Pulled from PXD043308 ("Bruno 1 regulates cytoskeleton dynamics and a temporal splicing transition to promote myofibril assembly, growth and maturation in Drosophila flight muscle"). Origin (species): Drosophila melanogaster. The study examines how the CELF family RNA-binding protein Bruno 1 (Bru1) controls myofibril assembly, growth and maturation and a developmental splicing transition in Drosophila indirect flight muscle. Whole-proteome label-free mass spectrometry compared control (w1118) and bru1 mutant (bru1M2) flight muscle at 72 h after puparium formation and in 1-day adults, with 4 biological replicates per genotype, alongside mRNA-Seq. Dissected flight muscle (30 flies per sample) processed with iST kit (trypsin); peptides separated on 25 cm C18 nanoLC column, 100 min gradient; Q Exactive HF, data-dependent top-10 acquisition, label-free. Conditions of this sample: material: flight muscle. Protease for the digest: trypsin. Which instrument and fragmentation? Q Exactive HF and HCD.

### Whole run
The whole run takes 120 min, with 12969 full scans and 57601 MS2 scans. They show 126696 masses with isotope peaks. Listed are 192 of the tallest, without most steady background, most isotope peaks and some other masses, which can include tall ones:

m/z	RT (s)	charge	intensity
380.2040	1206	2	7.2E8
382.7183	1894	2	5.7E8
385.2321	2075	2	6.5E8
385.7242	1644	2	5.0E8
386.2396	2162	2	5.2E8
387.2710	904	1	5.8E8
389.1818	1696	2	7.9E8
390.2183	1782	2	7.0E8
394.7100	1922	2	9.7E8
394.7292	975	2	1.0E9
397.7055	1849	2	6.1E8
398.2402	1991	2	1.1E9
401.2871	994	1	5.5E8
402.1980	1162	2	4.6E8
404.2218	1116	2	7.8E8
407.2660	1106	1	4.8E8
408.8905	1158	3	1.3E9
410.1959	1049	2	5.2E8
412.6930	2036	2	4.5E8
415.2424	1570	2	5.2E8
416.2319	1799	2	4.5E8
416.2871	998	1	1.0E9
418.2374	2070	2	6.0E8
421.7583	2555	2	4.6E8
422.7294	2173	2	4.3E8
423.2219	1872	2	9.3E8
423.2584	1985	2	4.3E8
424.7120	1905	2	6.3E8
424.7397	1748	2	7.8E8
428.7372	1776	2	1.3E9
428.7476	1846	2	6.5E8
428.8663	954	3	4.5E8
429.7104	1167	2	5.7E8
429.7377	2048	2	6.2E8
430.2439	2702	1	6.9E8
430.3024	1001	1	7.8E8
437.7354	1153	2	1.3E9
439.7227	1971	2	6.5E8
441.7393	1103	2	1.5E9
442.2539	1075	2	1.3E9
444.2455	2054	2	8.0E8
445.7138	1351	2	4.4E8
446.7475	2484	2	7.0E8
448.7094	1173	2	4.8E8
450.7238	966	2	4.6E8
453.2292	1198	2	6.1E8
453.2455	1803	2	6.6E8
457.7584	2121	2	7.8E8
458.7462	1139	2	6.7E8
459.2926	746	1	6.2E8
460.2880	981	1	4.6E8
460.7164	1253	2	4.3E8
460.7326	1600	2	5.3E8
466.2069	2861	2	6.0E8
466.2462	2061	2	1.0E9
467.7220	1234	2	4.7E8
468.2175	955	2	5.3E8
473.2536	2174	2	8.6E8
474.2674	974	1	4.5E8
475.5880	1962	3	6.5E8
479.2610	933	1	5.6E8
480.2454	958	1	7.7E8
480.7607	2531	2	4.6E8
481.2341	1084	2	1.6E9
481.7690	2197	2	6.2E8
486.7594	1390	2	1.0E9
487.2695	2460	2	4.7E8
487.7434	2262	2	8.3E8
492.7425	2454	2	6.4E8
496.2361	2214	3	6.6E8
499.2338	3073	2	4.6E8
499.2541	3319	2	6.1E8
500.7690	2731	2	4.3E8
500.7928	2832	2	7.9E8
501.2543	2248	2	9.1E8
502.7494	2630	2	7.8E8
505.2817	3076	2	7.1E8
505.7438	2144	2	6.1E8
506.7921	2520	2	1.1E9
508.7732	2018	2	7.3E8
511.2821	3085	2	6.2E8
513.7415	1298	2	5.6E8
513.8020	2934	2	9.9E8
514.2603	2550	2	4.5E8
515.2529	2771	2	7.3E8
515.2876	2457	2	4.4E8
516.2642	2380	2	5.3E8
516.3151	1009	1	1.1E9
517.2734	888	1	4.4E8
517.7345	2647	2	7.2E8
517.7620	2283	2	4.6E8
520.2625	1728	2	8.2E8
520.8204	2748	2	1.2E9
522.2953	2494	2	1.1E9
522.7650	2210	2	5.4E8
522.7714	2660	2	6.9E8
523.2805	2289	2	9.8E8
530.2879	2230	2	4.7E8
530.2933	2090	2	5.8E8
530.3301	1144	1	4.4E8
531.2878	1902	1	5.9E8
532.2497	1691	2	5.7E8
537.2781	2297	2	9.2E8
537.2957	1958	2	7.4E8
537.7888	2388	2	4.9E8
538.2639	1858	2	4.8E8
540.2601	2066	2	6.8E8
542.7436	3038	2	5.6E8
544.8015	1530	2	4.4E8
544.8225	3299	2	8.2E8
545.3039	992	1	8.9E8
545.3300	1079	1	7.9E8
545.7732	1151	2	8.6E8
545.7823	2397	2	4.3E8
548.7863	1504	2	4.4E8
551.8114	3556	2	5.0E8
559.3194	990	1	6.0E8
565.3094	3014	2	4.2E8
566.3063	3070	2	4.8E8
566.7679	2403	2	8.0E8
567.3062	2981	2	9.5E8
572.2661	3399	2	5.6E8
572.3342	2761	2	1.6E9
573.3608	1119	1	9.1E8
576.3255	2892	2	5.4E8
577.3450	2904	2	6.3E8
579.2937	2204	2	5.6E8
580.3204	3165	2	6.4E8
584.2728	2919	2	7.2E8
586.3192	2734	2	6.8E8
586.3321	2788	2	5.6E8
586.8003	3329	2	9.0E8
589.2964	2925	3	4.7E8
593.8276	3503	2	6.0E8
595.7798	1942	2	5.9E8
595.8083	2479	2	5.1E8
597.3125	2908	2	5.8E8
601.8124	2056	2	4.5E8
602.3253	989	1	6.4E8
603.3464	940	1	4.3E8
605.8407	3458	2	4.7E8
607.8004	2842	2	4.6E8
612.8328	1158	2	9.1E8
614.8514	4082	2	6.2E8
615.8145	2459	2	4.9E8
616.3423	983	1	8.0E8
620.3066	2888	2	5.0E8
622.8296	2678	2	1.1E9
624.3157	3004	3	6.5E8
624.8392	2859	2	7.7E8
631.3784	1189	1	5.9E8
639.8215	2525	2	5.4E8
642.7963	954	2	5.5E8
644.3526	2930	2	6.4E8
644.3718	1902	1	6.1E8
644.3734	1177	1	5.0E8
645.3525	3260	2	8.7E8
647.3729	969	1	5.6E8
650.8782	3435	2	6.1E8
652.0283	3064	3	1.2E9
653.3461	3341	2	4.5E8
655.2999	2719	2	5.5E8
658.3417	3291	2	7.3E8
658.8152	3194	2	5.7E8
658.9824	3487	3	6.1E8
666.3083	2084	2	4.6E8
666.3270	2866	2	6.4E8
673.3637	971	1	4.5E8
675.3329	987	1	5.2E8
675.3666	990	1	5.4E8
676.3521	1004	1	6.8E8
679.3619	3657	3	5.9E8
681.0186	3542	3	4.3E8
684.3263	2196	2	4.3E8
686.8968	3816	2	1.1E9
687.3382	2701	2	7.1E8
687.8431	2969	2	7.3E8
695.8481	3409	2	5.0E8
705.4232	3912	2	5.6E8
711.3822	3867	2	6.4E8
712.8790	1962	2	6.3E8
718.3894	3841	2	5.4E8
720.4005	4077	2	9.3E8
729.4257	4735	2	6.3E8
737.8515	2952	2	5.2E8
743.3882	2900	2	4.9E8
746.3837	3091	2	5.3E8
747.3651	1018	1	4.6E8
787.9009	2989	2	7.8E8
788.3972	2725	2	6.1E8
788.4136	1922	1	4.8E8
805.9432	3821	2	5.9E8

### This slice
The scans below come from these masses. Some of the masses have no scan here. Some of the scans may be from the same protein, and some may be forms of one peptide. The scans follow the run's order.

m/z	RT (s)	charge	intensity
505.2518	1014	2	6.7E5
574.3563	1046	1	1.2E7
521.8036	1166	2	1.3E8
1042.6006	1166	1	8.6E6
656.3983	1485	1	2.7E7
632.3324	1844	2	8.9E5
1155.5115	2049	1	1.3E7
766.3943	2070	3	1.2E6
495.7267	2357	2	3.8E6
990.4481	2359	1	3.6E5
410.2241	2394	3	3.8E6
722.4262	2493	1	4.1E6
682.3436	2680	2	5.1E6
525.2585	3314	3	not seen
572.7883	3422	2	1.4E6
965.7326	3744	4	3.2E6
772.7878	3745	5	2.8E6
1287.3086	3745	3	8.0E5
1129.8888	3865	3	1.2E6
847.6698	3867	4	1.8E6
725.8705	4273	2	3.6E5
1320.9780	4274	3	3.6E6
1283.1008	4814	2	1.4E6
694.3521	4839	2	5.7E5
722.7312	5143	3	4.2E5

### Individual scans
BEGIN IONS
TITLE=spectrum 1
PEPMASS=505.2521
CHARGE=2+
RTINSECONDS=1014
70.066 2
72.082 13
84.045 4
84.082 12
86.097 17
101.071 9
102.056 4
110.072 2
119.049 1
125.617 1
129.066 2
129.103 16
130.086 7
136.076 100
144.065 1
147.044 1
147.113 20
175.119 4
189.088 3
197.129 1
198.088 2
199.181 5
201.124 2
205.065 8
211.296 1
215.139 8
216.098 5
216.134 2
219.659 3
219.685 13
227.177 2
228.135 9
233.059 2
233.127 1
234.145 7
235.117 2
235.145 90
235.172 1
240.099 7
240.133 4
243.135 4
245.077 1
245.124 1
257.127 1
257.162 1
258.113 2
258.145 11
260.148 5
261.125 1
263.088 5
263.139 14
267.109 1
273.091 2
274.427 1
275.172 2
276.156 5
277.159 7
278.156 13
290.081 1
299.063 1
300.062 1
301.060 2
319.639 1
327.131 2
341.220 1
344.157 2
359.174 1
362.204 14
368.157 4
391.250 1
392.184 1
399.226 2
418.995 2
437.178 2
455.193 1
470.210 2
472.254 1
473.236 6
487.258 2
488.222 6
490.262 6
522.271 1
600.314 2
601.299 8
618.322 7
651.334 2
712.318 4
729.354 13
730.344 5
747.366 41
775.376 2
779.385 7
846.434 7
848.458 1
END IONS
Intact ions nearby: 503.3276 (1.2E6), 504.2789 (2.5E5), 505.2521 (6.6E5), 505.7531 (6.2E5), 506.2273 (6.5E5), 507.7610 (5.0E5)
Identified fragments: y1 +K 147.113, y2 +Q 275.172, y3 +S 362.204, y4 +Q 490.262, y5 +Q 618.322, y6 +E 747.366, y7 +V 846.434, b2 +YV 263.139, b3 +E 392.184, y1-18 129.103, y1-17 130.086, y2-18 257.162, y2-17 258.145, y4-18 472.254, y4-17 473.236, y5-18 600.314, y5-17 601.299, y6-18 729.354, y6-17 730.344, a2 235.145, internal QS-18 198.088, internal QS 216.098, internal QQ 257.127, internal QQS 344.157, imm. V 72.082, imm. E-18 84.045, imm. K-17 84.082, imm. Q 101.071, imm. E 102.056, imm. Y 136.076
Best hit: YVEQQSQK (99%)
Protein: Uncharacterized protein, isoform A (Dmel\CG44194, A0A0B4KFX0)

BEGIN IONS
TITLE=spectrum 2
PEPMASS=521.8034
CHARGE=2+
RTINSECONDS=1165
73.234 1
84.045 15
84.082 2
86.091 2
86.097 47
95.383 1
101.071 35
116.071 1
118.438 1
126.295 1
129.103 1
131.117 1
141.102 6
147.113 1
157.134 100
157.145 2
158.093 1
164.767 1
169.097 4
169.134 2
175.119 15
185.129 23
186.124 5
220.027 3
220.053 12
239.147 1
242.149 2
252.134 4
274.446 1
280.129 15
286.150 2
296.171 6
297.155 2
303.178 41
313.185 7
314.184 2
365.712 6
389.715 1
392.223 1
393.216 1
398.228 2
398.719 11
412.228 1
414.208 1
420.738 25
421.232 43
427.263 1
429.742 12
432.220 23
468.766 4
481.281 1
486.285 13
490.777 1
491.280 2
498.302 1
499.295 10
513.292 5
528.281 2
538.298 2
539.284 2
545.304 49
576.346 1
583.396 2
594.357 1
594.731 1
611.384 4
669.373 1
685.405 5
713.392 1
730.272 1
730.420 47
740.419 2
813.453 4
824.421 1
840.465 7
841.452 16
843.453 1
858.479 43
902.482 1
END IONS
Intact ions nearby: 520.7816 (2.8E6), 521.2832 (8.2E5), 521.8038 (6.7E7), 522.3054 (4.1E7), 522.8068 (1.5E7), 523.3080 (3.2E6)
Identified fragments: y1 +R 175.119, y2 +Q 303.178, y3 +E 432.220, y4 +L 545.304, b2 +RE 286.150, b4 +LV 498.302, b5 +L 611.384, b6 +E 740.419, y1-17 158.093, y3-18 414.208, y4-17 528.281, b4-17 481.281, b5-17 594.357, a5 583.396, precursor-17^2 513.292, imm. E-18 84.045, imm. L/I 86.097, imm. Q 101.071
Best hit: RELVLEQR (95%)
Protein: DENN domain-containing protein Crag (Crag, Q9W3D3)

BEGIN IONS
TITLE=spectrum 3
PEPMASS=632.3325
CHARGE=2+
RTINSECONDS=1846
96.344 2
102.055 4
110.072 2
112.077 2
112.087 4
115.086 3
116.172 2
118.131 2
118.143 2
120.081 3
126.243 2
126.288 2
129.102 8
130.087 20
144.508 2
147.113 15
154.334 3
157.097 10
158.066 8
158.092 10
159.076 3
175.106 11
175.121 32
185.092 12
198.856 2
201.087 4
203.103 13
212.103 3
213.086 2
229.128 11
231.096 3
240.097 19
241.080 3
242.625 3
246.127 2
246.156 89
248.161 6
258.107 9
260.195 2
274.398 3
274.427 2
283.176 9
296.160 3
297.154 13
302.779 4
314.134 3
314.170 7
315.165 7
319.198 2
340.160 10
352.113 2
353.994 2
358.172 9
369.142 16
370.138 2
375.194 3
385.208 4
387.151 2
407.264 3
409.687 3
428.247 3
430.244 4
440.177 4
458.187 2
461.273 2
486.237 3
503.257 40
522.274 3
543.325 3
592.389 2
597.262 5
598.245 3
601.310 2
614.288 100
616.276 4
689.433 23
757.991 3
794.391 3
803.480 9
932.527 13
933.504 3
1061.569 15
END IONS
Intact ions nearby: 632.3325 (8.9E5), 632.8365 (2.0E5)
Identified fragments: y1 +K 147.113, y2 +I 260.195, y3 +F 407.264, y4 +K[Carbamidomethyl] 592.389, y5 +P 689.433, y6 +N 803.480, y7 +E 932.527, y8 +E 1061.569, b2 +TT 203.103, y1-18 129.102, y1-17 130.087, y8-18^2 522.274, b2-18 185.092, b3-18 314.134, a2 175.106, internal PK[Carbamidomethyl]F 430.244, imm. E 102.055, imm. F 120.081
Best hit: TTEENPK[Carbamidomethyl]FIK (90%)
Protein: Elongation factor 1-alpha 1 (eEF1alpha1, P08736)

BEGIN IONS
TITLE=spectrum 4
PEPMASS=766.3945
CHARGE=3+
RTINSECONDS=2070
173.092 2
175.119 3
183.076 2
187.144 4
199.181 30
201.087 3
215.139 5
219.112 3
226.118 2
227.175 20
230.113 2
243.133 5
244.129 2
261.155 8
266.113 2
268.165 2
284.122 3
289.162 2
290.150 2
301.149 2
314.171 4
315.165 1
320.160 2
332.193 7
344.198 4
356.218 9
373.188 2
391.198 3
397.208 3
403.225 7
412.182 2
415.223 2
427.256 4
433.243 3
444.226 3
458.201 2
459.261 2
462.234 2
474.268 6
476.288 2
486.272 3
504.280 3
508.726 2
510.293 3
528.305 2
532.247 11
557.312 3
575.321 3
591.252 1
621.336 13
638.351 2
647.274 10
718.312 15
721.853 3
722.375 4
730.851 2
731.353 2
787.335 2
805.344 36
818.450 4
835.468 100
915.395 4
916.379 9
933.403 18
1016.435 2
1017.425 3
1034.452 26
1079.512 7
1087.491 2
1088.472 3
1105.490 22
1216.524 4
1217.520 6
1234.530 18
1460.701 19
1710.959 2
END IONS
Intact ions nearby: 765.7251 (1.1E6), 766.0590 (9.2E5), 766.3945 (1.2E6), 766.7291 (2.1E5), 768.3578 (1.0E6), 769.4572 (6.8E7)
Identified fragments: -
Best hit: no peptide assigned

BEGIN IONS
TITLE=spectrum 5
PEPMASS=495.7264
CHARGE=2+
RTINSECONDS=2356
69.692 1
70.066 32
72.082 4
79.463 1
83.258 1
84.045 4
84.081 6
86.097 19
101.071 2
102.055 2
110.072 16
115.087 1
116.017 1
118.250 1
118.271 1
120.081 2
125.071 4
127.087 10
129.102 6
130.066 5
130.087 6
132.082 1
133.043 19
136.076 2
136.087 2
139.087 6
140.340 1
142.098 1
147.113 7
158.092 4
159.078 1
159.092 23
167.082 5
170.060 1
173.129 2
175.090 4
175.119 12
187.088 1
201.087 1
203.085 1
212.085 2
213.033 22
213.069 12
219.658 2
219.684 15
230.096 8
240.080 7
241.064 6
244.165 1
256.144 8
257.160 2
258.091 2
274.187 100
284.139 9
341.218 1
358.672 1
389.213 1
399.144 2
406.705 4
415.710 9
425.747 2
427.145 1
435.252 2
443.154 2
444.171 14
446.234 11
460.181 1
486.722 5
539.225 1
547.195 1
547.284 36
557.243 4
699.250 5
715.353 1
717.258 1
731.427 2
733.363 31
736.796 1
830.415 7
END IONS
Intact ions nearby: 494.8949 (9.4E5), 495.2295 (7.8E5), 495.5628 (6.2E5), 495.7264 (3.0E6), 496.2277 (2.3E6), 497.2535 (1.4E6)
Identified fragments: y1 +R 175.119, y2 +V 274.187, y3 +D 389.213, y4 +G 446.234, y5 +T 547.284, y6 +W 733.363, y7 +P 830.415, y7^2 415.710, b2 +C[Carbamidomethyl]P 258.091, b3 +W 444.171, b6 +TGD 717.258, y1-17 158.092, y2-17 257.160, y6-18 715.353, y6-17^2 358.672, y7-18^2 406.705, b2-18 240.080, b6-18 699.250, a1 133.043, a2 230.096, precursor-18^2 486.722, internal TG 159.078, internal PW-28 256.144, internal PW 284.139, internal WTGD 460.181, imm. P 70.066, imm. V 72.082, imm. W 159.092
Best hit: C[Carbamidomethyl]PWTGDVR (99%)
Protein: Small ribosomal subunit protein uS17 (RpS11-RB, C4JD65)

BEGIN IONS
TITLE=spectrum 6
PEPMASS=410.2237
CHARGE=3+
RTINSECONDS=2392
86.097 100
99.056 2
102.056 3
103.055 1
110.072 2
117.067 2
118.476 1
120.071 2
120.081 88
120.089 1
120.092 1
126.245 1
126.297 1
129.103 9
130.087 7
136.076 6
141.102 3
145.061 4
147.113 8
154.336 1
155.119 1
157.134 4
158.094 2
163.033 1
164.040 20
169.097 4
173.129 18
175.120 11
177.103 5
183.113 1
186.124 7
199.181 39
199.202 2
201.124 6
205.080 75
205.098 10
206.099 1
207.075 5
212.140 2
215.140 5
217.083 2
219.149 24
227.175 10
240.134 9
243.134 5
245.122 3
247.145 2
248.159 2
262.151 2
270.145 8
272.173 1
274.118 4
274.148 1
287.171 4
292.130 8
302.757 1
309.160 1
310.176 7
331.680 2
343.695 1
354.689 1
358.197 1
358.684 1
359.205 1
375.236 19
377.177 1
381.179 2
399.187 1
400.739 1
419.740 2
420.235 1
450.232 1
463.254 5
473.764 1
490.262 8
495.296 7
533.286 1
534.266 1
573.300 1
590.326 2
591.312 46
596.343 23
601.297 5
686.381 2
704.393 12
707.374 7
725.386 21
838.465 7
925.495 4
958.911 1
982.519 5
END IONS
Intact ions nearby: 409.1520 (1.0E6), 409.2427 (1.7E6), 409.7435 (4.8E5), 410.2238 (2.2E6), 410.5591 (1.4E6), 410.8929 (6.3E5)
Identified fragments: -
Best hit: unknown

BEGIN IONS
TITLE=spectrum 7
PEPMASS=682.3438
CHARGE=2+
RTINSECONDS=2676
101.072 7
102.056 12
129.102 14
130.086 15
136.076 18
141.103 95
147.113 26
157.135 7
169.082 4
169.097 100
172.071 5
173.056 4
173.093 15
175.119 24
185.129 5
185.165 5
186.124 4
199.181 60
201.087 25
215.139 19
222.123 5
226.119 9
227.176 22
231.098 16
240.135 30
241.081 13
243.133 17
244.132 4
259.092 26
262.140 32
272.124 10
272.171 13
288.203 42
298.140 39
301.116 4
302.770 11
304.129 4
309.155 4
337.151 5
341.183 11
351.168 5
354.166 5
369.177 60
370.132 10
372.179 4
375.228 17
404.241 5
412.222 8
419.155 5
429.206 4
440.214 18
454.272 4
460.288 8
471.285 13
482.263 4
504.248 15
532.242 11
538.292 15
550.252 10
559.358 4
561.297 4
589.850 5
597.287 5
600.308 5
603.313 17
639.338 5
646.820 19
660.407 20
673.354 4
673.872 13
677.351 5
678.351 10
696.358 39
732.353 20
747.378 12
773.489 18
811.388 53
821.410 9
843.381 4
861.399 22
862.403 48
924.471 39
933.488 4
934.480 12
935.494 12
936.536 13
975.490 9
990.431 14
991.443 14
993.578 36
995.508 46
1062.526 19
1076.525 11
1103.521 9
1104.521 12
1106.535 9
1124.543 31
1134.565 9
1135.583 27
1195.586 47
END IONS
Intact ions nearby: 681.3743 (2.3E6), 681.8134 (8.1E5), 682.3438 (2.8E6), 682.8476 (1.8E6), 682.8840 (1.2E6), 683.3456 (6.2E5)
Identified fragments: y1 +K 147.113, y2 +D 262.140, y3 +I 375.228, y4 +Y 538.292, y5 +T 639.338, y6 +G 696.358, y7 +D 811.388, y8 +I 924.471, y9 +A 995.508, y10 +E 1124.543, y11 +A 1195.586, y12^2 +P 646.820, b2 +AP 169.097, b3 +A 240.135, b4 +E 369.177, b5 +A 440.214, y1-18 129.102, y1-17 130.086, y2-18 244.132, y6-18 678.351, y10-18 1106.535, b3-18 222.123, b4-18 351.168, a2 141.103, a4 341.183, a5 412.222, internal AI-28 157.135, internal DG 173.056, internal AE-28 173.093, internal AI 185.129, internal AE 201.087, internal AEA 272.124, internal PAE 298.140, internal PAEAI 482.263, internal PAEAID 597.287, imm. E 102.056, imm. Y 136.076
Best hit: APAEAIDGTYIDK (99%)
Protein: Small ribosomal subunit protein uS17 (RpS11-RB, C4JD65)

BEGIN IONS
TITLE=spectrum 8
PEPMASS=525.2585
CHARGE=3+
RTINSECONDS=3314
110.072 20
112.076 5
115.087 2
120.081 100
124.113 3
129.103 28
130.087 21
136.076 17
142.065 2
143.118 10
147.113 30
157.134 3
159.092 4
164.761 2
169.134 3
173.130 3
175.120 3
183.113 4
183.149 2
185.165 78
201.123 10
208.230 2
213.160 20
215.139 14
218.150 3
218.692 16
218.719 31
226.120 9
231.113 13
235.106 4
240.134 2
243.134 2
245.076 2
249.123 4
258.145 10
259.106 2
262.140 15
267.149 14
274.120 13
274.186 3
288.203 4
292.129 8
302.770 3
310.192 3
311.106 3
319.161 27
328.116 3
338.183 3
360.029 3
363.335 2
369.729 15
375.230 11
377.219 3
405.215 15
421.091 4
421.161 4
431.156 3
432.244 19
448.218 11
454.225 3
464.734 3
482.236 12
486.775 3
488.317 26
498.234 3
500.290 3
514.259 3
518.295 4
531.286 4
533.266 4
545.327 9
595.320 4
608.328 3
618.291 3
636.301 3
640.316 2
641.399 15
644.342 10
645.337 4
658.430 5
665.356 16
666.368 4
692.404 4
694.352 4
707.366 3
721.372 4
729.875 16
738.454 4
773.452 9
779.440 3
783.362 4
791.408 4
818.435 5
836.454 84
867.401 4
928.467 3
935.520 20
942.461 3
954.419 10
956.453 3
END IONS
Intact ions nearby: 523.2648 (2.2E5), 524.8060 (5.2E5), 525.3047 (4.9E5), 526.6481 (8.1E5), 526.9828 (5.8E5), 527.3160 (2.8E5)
Identified fragments: y1 +K 147.113, y2 +D 262.140, y3 +W 448.218, y5 +PV 644.342, y6 +F 791.408, y7 +H 928.467, y7^2 464.734, y8^2 +H 533.266, y10^2 +VD 640.316, b6 783.362, y1-18 129.103, y1-17 130.087, a2 267.149, internal PVWD 498.234, imm. H 110.072, imm. F 120.081, imm. W 159.092
Best hit: FFVDHHFPVWDK (99%)
Protein: a variant or close relative of Epoxide hydrolase (Jheh3, A0A023SGM0)
Further peaks fit a co-eluting peptide: IVGSFLIGDK (2+, m/z 524.81): b2 213.160, y3 319.161, y4 432.244, y5 545.327, y8 836.454, y9 935.520

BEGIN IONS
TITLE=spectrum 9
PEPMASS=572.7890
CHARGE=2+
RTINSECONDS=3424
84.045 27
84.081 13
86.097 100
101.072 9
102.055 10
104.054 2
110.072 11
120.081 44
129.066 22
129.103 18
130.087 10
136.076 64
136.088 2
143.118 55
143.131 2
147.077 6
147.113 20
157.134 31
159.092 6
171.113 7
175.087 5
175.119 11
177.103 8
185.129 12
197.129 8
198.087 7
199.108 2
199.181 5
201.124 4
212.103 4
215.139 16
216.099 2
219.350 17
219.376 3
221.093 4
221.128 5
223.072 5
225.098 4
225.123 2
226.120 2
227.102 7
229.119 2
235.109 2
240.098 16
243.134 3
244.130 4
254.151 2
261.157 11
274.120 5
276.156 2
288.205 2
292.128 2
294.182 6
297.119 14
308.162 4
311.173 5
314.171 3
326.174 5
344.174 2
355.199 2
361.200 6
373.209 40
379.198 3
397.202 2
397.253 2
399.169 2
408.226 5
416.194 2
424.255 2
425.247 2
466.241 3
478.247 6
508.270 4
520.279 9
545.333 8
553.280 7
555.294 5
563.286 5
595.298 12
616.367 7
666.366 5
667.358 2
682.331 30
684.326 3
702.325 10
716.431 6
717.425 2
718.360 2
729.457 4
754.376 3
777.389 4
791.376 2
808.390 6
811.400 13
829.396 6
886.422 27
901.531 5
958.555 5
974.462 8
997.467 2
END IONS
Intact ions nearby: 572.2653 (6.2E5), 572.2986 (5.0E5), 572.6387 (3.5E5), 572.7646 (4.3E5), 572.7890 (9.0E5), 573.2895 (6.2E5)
Identified fragments: y1 +K 147.113, y2 +E 276.156, y3 +P 373.209, y4 +F 520.279, y6 +SF 754.376, y7 +G 811.400, y8 +Y 974.462, b2 +GI 171.113, y1-18 129.103, y1-17 130.087, y3-18 355.199, y7-18^2 397.202, a2 143.118, internal GSF-18 274.120, internal GSF 292.128, imm. E-18 84.045, imm. K-17 84.081, imm. L/I 86.097, imm. E 102.055, imm. F 120.081, imm. Y 136.076
Best hit: GIYGSFFPEK (99%)
Protein: Epoxide hydrolase (Jheh3, A0A023SGM0)
Further peaks fit a co-eluting peptide: EQGFSSFWR (2+, m/z 572.27): y1 175.119, y2 361.200, y3 508.270, y4 595.298, y5 682.331, y6 829.396, y7 886.422

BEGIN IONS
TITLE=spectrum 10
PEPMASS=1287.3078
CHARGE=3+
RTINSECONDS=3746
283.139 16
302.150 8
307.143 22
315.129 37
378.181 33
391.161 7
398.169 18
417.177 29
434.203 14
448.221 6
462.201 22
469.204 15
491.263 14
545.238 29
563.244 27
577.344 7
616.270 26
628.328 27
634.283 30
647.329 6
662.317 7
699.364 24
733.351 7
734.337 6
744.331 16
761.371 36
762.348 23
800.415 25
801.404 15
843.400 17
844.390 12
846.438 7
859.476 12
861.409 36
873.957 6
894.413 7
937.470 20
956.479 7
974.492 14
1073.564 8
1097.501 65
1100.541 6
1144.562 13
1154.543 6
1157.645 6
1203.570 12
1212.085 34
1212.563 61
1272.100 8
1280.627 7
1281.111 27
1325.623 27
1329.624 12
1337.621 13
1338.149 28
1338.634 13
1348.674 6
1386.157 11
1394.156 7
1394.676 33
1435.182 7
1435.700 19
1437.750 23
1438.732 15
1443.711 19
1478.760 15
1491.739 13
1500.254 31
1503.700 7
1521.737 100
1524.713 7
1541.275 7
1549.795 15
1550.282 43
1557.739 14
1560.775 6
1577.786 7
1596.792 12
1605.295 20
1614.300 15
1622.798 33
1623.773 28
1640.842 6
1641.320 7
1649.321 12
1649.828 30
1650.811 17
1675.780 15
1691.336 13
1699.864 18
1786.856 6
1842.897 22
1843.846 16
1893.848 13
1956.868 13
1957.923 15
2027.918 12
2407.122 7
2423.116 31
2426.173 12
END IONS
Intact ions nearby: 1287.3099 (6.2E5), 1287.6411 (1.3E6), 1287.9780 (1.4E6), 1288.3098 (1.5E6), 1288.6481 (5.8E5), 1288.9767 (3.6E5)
Identified fragments: y2 +C[Carbamidomethyl]K 307.143, y3 +A 378.181, y4 +I 491.263, y5 +H 628.328, y6 +A 699.364, y7 +T 800.415, y8 +H 937.470, y9 +C[Carbamidomethyl] 1097.501, y11 +LD 1325.623, y13 +PV 1521.737, y13^2 761.371, y14 +T 1622.798, y16 +GY 1842.897, y17 +N 1956.868, y18 +A 2027.918, y22 2423.116, y22^2 1212.085, y23^2 +H 1280.627, y24^2 +N 1337.621, y25^2 +L 1394.156, y26^2 +V 1443.711, y27^2 +I 1500.254, y28^2 +V 1549.795, y30^2 +AQ 1649.321, y31^2 +T 1699.864, b4 315.129, b5 +F 462.201, b6 +T 563.244, b7 +A 634.283, b8 +Q 762.348, b9 +V 861.409, b10 +I 974.492, b11 +V 1073.564, b14 +LNH 1437.750, y13-18 1503.700, y21-18^2 1154.543, y22-17^2 1203.570, y23-17^2 1272.100, y26-17^2 1435.182, y27-17^2 1491.739, y28-17^2 1541.275, y29-17^2 1605.295, y30-17^2 1640.842, y31-17^2 1691.336, b6-18 545.238, b7-18 616.270, b8-18 744.331, b9-18 843.400, b9-17 844.390, b10-18 956.479, a5 434.203, internal PGQ 283.139, internal FTAQ 448.221, y30^2 isotope 1649.828
Best hit: GAADFTAQVIVLNHPGQIANGYTPVLDC[Carbamidomethyl]HTAHIAC[Carbamidomethyl]K (99%)
Protein: Elongation factor 1-alpha 1 (eEF1alpha1, P08736) (or a close relative)

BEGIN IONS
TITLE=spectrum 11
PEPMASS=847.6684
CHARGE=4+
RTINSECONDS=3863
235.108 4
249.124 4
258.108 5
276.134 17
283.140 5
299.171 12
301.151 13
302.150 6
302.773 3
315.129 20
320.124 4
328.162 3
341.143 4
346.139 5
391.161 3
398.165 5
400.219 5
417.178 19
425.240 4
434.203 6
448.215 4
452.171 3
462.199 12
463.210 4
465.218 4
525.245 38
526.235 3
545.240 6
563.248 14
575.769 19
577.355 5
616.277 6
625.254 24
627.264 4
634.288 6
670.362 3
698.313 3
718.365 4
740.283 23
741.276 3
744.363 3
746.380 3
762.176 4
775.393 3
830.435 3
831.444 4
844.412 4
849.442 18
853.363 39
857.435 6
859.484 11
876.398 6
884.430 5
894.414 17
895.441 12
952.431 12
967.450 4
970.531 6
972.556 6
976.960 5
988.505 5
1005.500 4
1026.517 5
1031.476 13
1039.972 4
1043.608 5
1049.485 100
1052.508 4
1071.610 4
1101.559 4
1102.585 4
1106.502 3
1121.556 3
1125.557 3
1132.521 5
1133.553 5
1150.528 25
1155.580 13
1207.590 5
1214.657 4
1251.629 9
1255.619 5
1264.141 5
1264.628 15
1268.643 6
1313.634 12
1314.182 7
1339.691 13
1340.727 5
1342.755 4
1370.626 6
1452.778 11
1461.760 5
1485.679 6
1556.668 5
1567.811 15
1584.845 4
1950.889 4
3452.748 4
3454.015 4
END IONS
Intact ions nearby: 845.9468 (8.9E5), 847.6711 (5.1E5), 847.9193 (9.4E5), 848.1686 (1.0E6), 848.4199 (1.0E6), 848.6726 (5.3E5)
Relative to scan 10, this peptide measures about 472.26 Da lighter. Shared peaks include scan 10's b4, b5, b6 and b7. Shifted by that mass: that scan's y7 to 328.162 (y3 here), y8 to 465.218 (y4 here), y9 to 625.254 (y5 here), y11 to 853.363 (y7 here), y13 to 1049.485 (y9 here).
Identified fragments: y3 +TAH 328.162, y4 +H 465.218, y5 +C[Carbamidomethyl] 625.254, y6 +D 740.283, y7 +L 853.363, y8 +V 952.431, y9 +P 1049.485, y9^2 525.245, y10 +T 1150.528, y10^2 575.769, y12 +GY 1370.626, y18 1950.889, y22^2 1207.590, y23^2 +I 1264.141, b4 315.129, b5 +F 462.199, b6 +T 563.248, b7 +A 634.288, y9-18 1031.476, y10-18 1132.521, y18-17^2 967.450, y23-17^2 1255.619, b6-18 545.240, b7-18 616.277, a5 434.203, internal FT 249.124, internal AAD 258.108, internal PGQ 283.140, internal AQV 299.171, internal TAQ 301.151, internal TAQV 400.219, internal PVLD 425.240
Best hit: GAADFTAQVIVLNHPGQIANGYTPVLDC[Carbamidomethyl]HTAH (99%)
Protein: Elongation factor 1-alpha 1 (eEF1alpha1, P08736) (or a close relative)

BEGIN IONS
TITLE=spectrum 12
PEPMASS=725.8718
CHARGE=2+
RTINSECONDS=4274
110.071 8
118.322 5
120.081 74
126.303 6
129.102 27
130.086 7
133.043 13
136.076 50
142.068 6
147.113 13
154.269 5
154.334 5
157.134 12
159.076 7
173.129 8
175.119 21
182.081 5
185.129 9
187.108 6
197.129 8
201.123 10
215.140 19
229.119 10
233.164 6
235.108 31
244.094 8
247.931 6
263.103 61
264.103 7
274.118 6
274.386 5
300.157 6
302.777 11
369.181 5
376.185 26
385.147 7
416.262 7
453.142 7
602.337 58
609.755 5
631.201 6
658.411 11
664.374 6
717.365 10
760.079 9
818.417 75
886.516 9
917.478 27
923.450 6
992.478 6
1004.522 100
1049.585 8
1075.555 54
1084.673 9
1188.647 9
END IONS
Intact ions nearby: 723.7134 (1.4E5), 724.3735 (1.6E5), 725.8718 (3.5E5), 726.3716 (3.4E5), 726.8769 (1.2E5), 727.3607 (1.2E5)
Identified fragments: y1 +R 175.119, y3 +QL 416.262, y4 +W 602.337, y5 +D 717.365, y6 +T 818.417, y7 +V 917.478, y8 +S 1004.522, y9 +A 1075.555, y10 +L 1188.647, b2 +FD 263.103, b3 +L 376.185, a2 235.108, internal LA-28 157.134, internal AS 159.076, internal VT-28 173.129, internal LA 185.129, internal SV 187.108, internal VT 201.123, internal DL 229.119, internal DLA 300.157, imm. F 120.081
Best hit: FDLASVTDWQLR (99%)
Protein: Epoxide hydrolase (Jheh3, A0A023SGM0)

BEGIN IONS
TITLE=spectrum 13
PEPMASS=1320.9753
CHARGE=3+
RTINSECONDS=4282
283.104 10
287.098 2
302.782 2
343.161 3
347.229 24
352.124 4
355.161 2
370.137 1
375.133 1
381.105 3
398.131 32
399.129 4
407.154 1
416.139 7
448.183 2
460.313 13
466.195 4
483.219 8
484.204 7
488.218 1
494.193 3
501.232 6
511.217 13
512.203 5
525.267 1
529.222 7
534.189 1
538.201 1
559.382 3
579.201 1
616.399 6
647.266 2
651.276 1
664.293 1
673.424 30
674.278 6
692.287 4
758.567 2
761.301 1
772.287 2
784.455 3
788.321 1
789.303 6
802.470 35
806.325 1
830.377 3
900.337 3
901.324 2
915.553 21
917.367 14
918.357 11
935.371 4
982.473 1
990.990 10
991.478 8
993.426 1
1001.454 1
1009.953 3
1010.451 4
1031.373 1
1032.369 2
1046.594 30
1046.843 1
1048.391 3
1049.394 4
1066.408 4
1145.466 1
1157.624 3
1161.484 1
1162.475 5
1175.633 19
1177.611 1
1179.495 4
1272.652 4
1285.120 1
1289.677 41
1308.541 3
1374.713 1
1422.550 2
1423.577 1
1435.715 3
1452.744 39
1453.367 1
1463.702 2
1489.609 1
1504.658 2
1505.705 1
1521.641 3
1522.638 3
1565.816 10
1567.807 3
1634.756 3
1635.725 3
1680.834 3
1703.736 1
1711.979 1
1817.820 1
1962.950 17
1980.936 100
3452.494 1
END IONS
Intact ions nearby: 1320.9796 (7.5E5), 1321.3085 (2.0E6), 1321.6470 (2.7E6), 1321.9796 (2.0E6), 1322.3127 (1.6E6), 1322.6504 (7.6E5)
Identified fragments: -
Best hit: none found

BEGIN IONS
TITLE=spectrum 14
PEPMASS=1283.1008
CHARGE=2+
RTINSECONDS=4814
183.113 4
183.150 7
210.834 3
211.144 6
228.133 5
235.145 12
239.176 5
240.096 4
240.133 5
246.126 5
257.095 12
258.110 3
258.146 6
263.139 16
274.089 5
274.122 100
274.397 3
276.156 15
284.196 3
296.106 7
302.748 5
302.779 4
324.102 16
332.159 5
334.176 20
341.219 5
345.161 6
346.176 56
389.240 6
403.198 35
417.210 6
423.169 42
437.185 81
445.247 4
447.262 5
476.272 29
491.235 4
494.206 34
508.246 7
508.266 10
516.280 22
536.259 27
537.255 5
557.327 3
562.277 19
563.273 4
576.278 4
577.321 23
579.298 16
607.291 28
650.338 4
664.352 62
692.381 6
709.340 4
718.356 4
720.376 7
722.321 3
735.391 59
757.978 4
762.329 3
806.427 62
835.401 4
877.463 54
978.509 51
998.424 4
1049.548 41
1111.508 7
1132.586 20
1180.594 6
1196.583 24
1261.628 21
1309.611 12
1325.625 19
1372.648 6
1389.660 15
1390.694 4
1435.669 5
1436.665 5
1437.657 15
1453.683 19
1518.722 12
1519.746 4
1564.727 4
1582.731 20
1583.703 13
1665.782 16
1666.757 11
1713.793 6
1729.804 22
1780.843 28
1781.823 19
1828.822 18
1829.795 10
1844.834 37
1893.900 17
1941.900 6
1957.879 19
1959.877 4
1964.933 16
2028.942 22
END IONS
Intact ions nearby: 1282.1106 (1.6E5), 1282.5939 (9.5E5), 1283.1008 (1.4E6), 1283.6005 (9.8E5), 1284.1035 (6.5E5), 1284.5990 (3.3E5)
Identified fragments: -
Best hit: unassigned
Some peaks fit a peptide that may have been co-isolated: LC[Carbamidomethyl]YVALDFEQEM[Oxidation]ATAAASTSLEK (2+, m/z 1282.60): b2 274.122, y2 276.156, y3 389.240, b3 437.185, y4 476.272, y5 577.321, b5 607.291, y6 664.352, b6 720.376, y7 735.391, y8 806.427, b7 835.401, y9 877.463, y10 978.509, y11 1049.548, b9 1111.508, y12 1196.583, y13 1325.625, y14 1453.683, y15 1582.731, y16 1729.804, y17 1844.834, y19 2028.942

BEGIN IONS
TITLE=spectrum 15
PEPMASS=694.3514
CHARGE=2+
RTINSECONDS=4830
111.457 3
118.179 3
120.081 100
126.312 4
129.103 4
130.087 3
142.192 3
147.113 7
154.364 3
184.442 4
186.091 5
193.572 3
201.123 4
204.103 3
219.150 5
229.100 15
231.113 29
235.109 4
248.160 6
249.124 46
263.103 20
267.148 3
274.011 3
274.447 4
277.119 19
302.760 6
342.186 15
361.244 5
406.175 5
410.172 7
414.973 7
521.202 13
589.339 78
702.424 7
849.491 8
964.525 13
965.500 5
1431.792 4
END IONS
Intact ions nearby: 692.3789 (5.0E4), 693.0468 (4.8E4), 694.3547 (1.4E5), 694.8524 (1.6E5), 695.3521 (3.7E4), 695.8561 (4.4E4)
Identified fragments: y1 +K 147.113, y2 +T 248.160, y3 +L 361.244, y5 +PM 589.339, y6 +I 702.424, y7 +F 849.491, y8 +D 964.525, b2 +EF 277.119, y1-18 129.103, y1-17 130.087, b3-18 406.175, b4-18 521.202, a2 249.124, internal PM 229.100, internal FD-28 235.109, internal FD 263.103, internal IPM 342.186, internal FFD 410.172, imm. F 120.081
Best hit: EFFDFIPMLTK (99%)
Protein: Epoxide hydrolase (Jheh3, A0A023SGM0)

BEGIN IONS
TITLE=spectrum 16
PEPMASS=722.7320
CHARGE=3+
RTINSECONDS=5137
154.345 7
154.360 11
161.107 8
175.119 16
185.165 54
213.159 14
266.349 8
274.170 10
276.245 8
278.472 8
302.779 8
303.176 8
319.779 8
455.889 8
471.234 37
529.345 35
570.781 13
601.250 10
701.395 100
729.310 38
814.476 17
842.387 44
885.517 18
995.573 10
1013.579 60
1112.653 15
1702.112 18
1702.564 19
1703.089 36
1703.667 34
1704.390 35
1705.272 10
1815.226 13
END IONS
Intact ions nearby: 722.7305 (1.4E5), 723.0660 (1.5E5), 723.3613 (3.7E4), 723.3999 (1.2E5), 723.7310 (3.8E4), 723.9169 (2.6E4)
Identified fragments: y1 +R 175.119, y2 +Q 303.176, y4 +LL 529.345, y6 +GD 701.395, y7 +L 814.476, y8 +A 885.517, y9 +Q 1013.579, b2 +VI 213.159, y9-18 995.573, a2 185.165, internal PSASEE 601.250
Best hit: VIPSASEEQLVQALGDLLQR (90%)
Protein: Probable 6-phosphogluconolactonase (Pgls, Q9VZ64)

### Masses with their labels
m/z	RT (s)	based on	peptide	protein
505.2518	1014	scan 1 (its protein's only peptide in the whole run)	YVEQQSQK	Uncharacterized protein, isoform A (A0A0B4KFX0) (rests on one peptide)
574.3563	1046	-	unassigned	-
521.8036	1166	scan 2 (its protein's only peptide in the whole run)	RELVLEQR	Crag (rests on one peptide)
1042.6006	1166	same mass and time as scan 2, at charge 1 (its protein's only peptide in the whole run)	RELVLEQR	Crag (rests on one peptide)
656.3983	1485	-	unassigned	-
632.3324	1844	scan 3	TTEENPK[Carbamidomethyl]FIK	eEF1alpha1
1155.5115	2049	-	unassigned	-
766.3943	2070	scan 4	unassigned	-
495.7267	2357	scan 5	C[Carbamidomethyl]PWTGDVR	RpS11-RB
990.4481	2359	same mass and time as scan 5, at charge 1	C[Carbamidomethyl]PWTGDVR	RpS11-RB
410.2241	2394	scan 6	unassigned	-
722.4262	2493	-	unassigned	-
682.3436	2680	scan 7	APAEAIDGTYIDK	RpS11-RB
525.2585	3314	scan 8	FFVDHHFPVWDK	a variant or close relative of Jheh3
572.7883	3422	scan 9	GIYGSFFPEK	Jheh3
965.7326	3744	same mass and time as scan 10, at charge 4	GAADFTAQVIVLNHPGQIANGYTPVLDC[Carbamidomethyl]HTAHIAC[Carbamidomethyl]K	eEF1alpha1 (or a close relative)
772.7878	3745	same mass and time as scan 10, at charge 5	GAADFTAQVIVLNHPGQIANGYTPVLDC[Carbamidomethyl]HTAHIAC[Carbamidomethyl]K	eEF1alpha1 (or a close relative)
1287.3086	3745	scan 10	GAADFTAQVIVLNHPGQIANGYTPVLDC[Carbamidomethyl]HTAHIAC[Carbamidomethyl]K	eEF1alpha1 (or a close relative)
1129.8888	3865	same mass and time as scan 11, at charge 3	GAADFTAQVIVLNHPGQIANGYTPVLDC[Carbamidomethyl]HTAH	eEF1alpha1 (or a close relative)
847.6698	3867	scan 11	GAADFTAQVIVLNHPGQIANGYTPVLDC[Carbamidomethyl]HTAH	eEF1alpha1 (or a close relative)
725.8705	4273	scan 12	FDLASVTDWQLR	Jheh3
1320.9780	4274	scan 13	unassigned	-
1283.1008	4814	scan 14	unassigned	-
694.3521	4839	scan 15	EFFDFIPMLTK	Jheh3
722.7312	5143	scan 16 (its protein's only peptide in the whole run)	VIPSASEEQLVQALGDLLQR	Pgls (rests on one peptide)

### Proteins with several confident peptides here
- Scans 3, 10 and 11: 3 peptides of Elongation factor 1-alpha 1 (eEF1alpha1, P08736). These scans cover residues 336-371 and 386-395 of its 463 residues. 2 of the peptides could also come from a close relative.
- Scans 5 and 7: 2 peptides of Small ribosomal subunit protein uS17 (RpS11-RB, C4JD65). These scans cover residues 48-60 and 62-69 of its 160 residues.
- Scans 8, 9, 12 and 15: 4 peptides of Epoxide hydrolase (Jheh3, A0A023SGM0) or of its close relatives.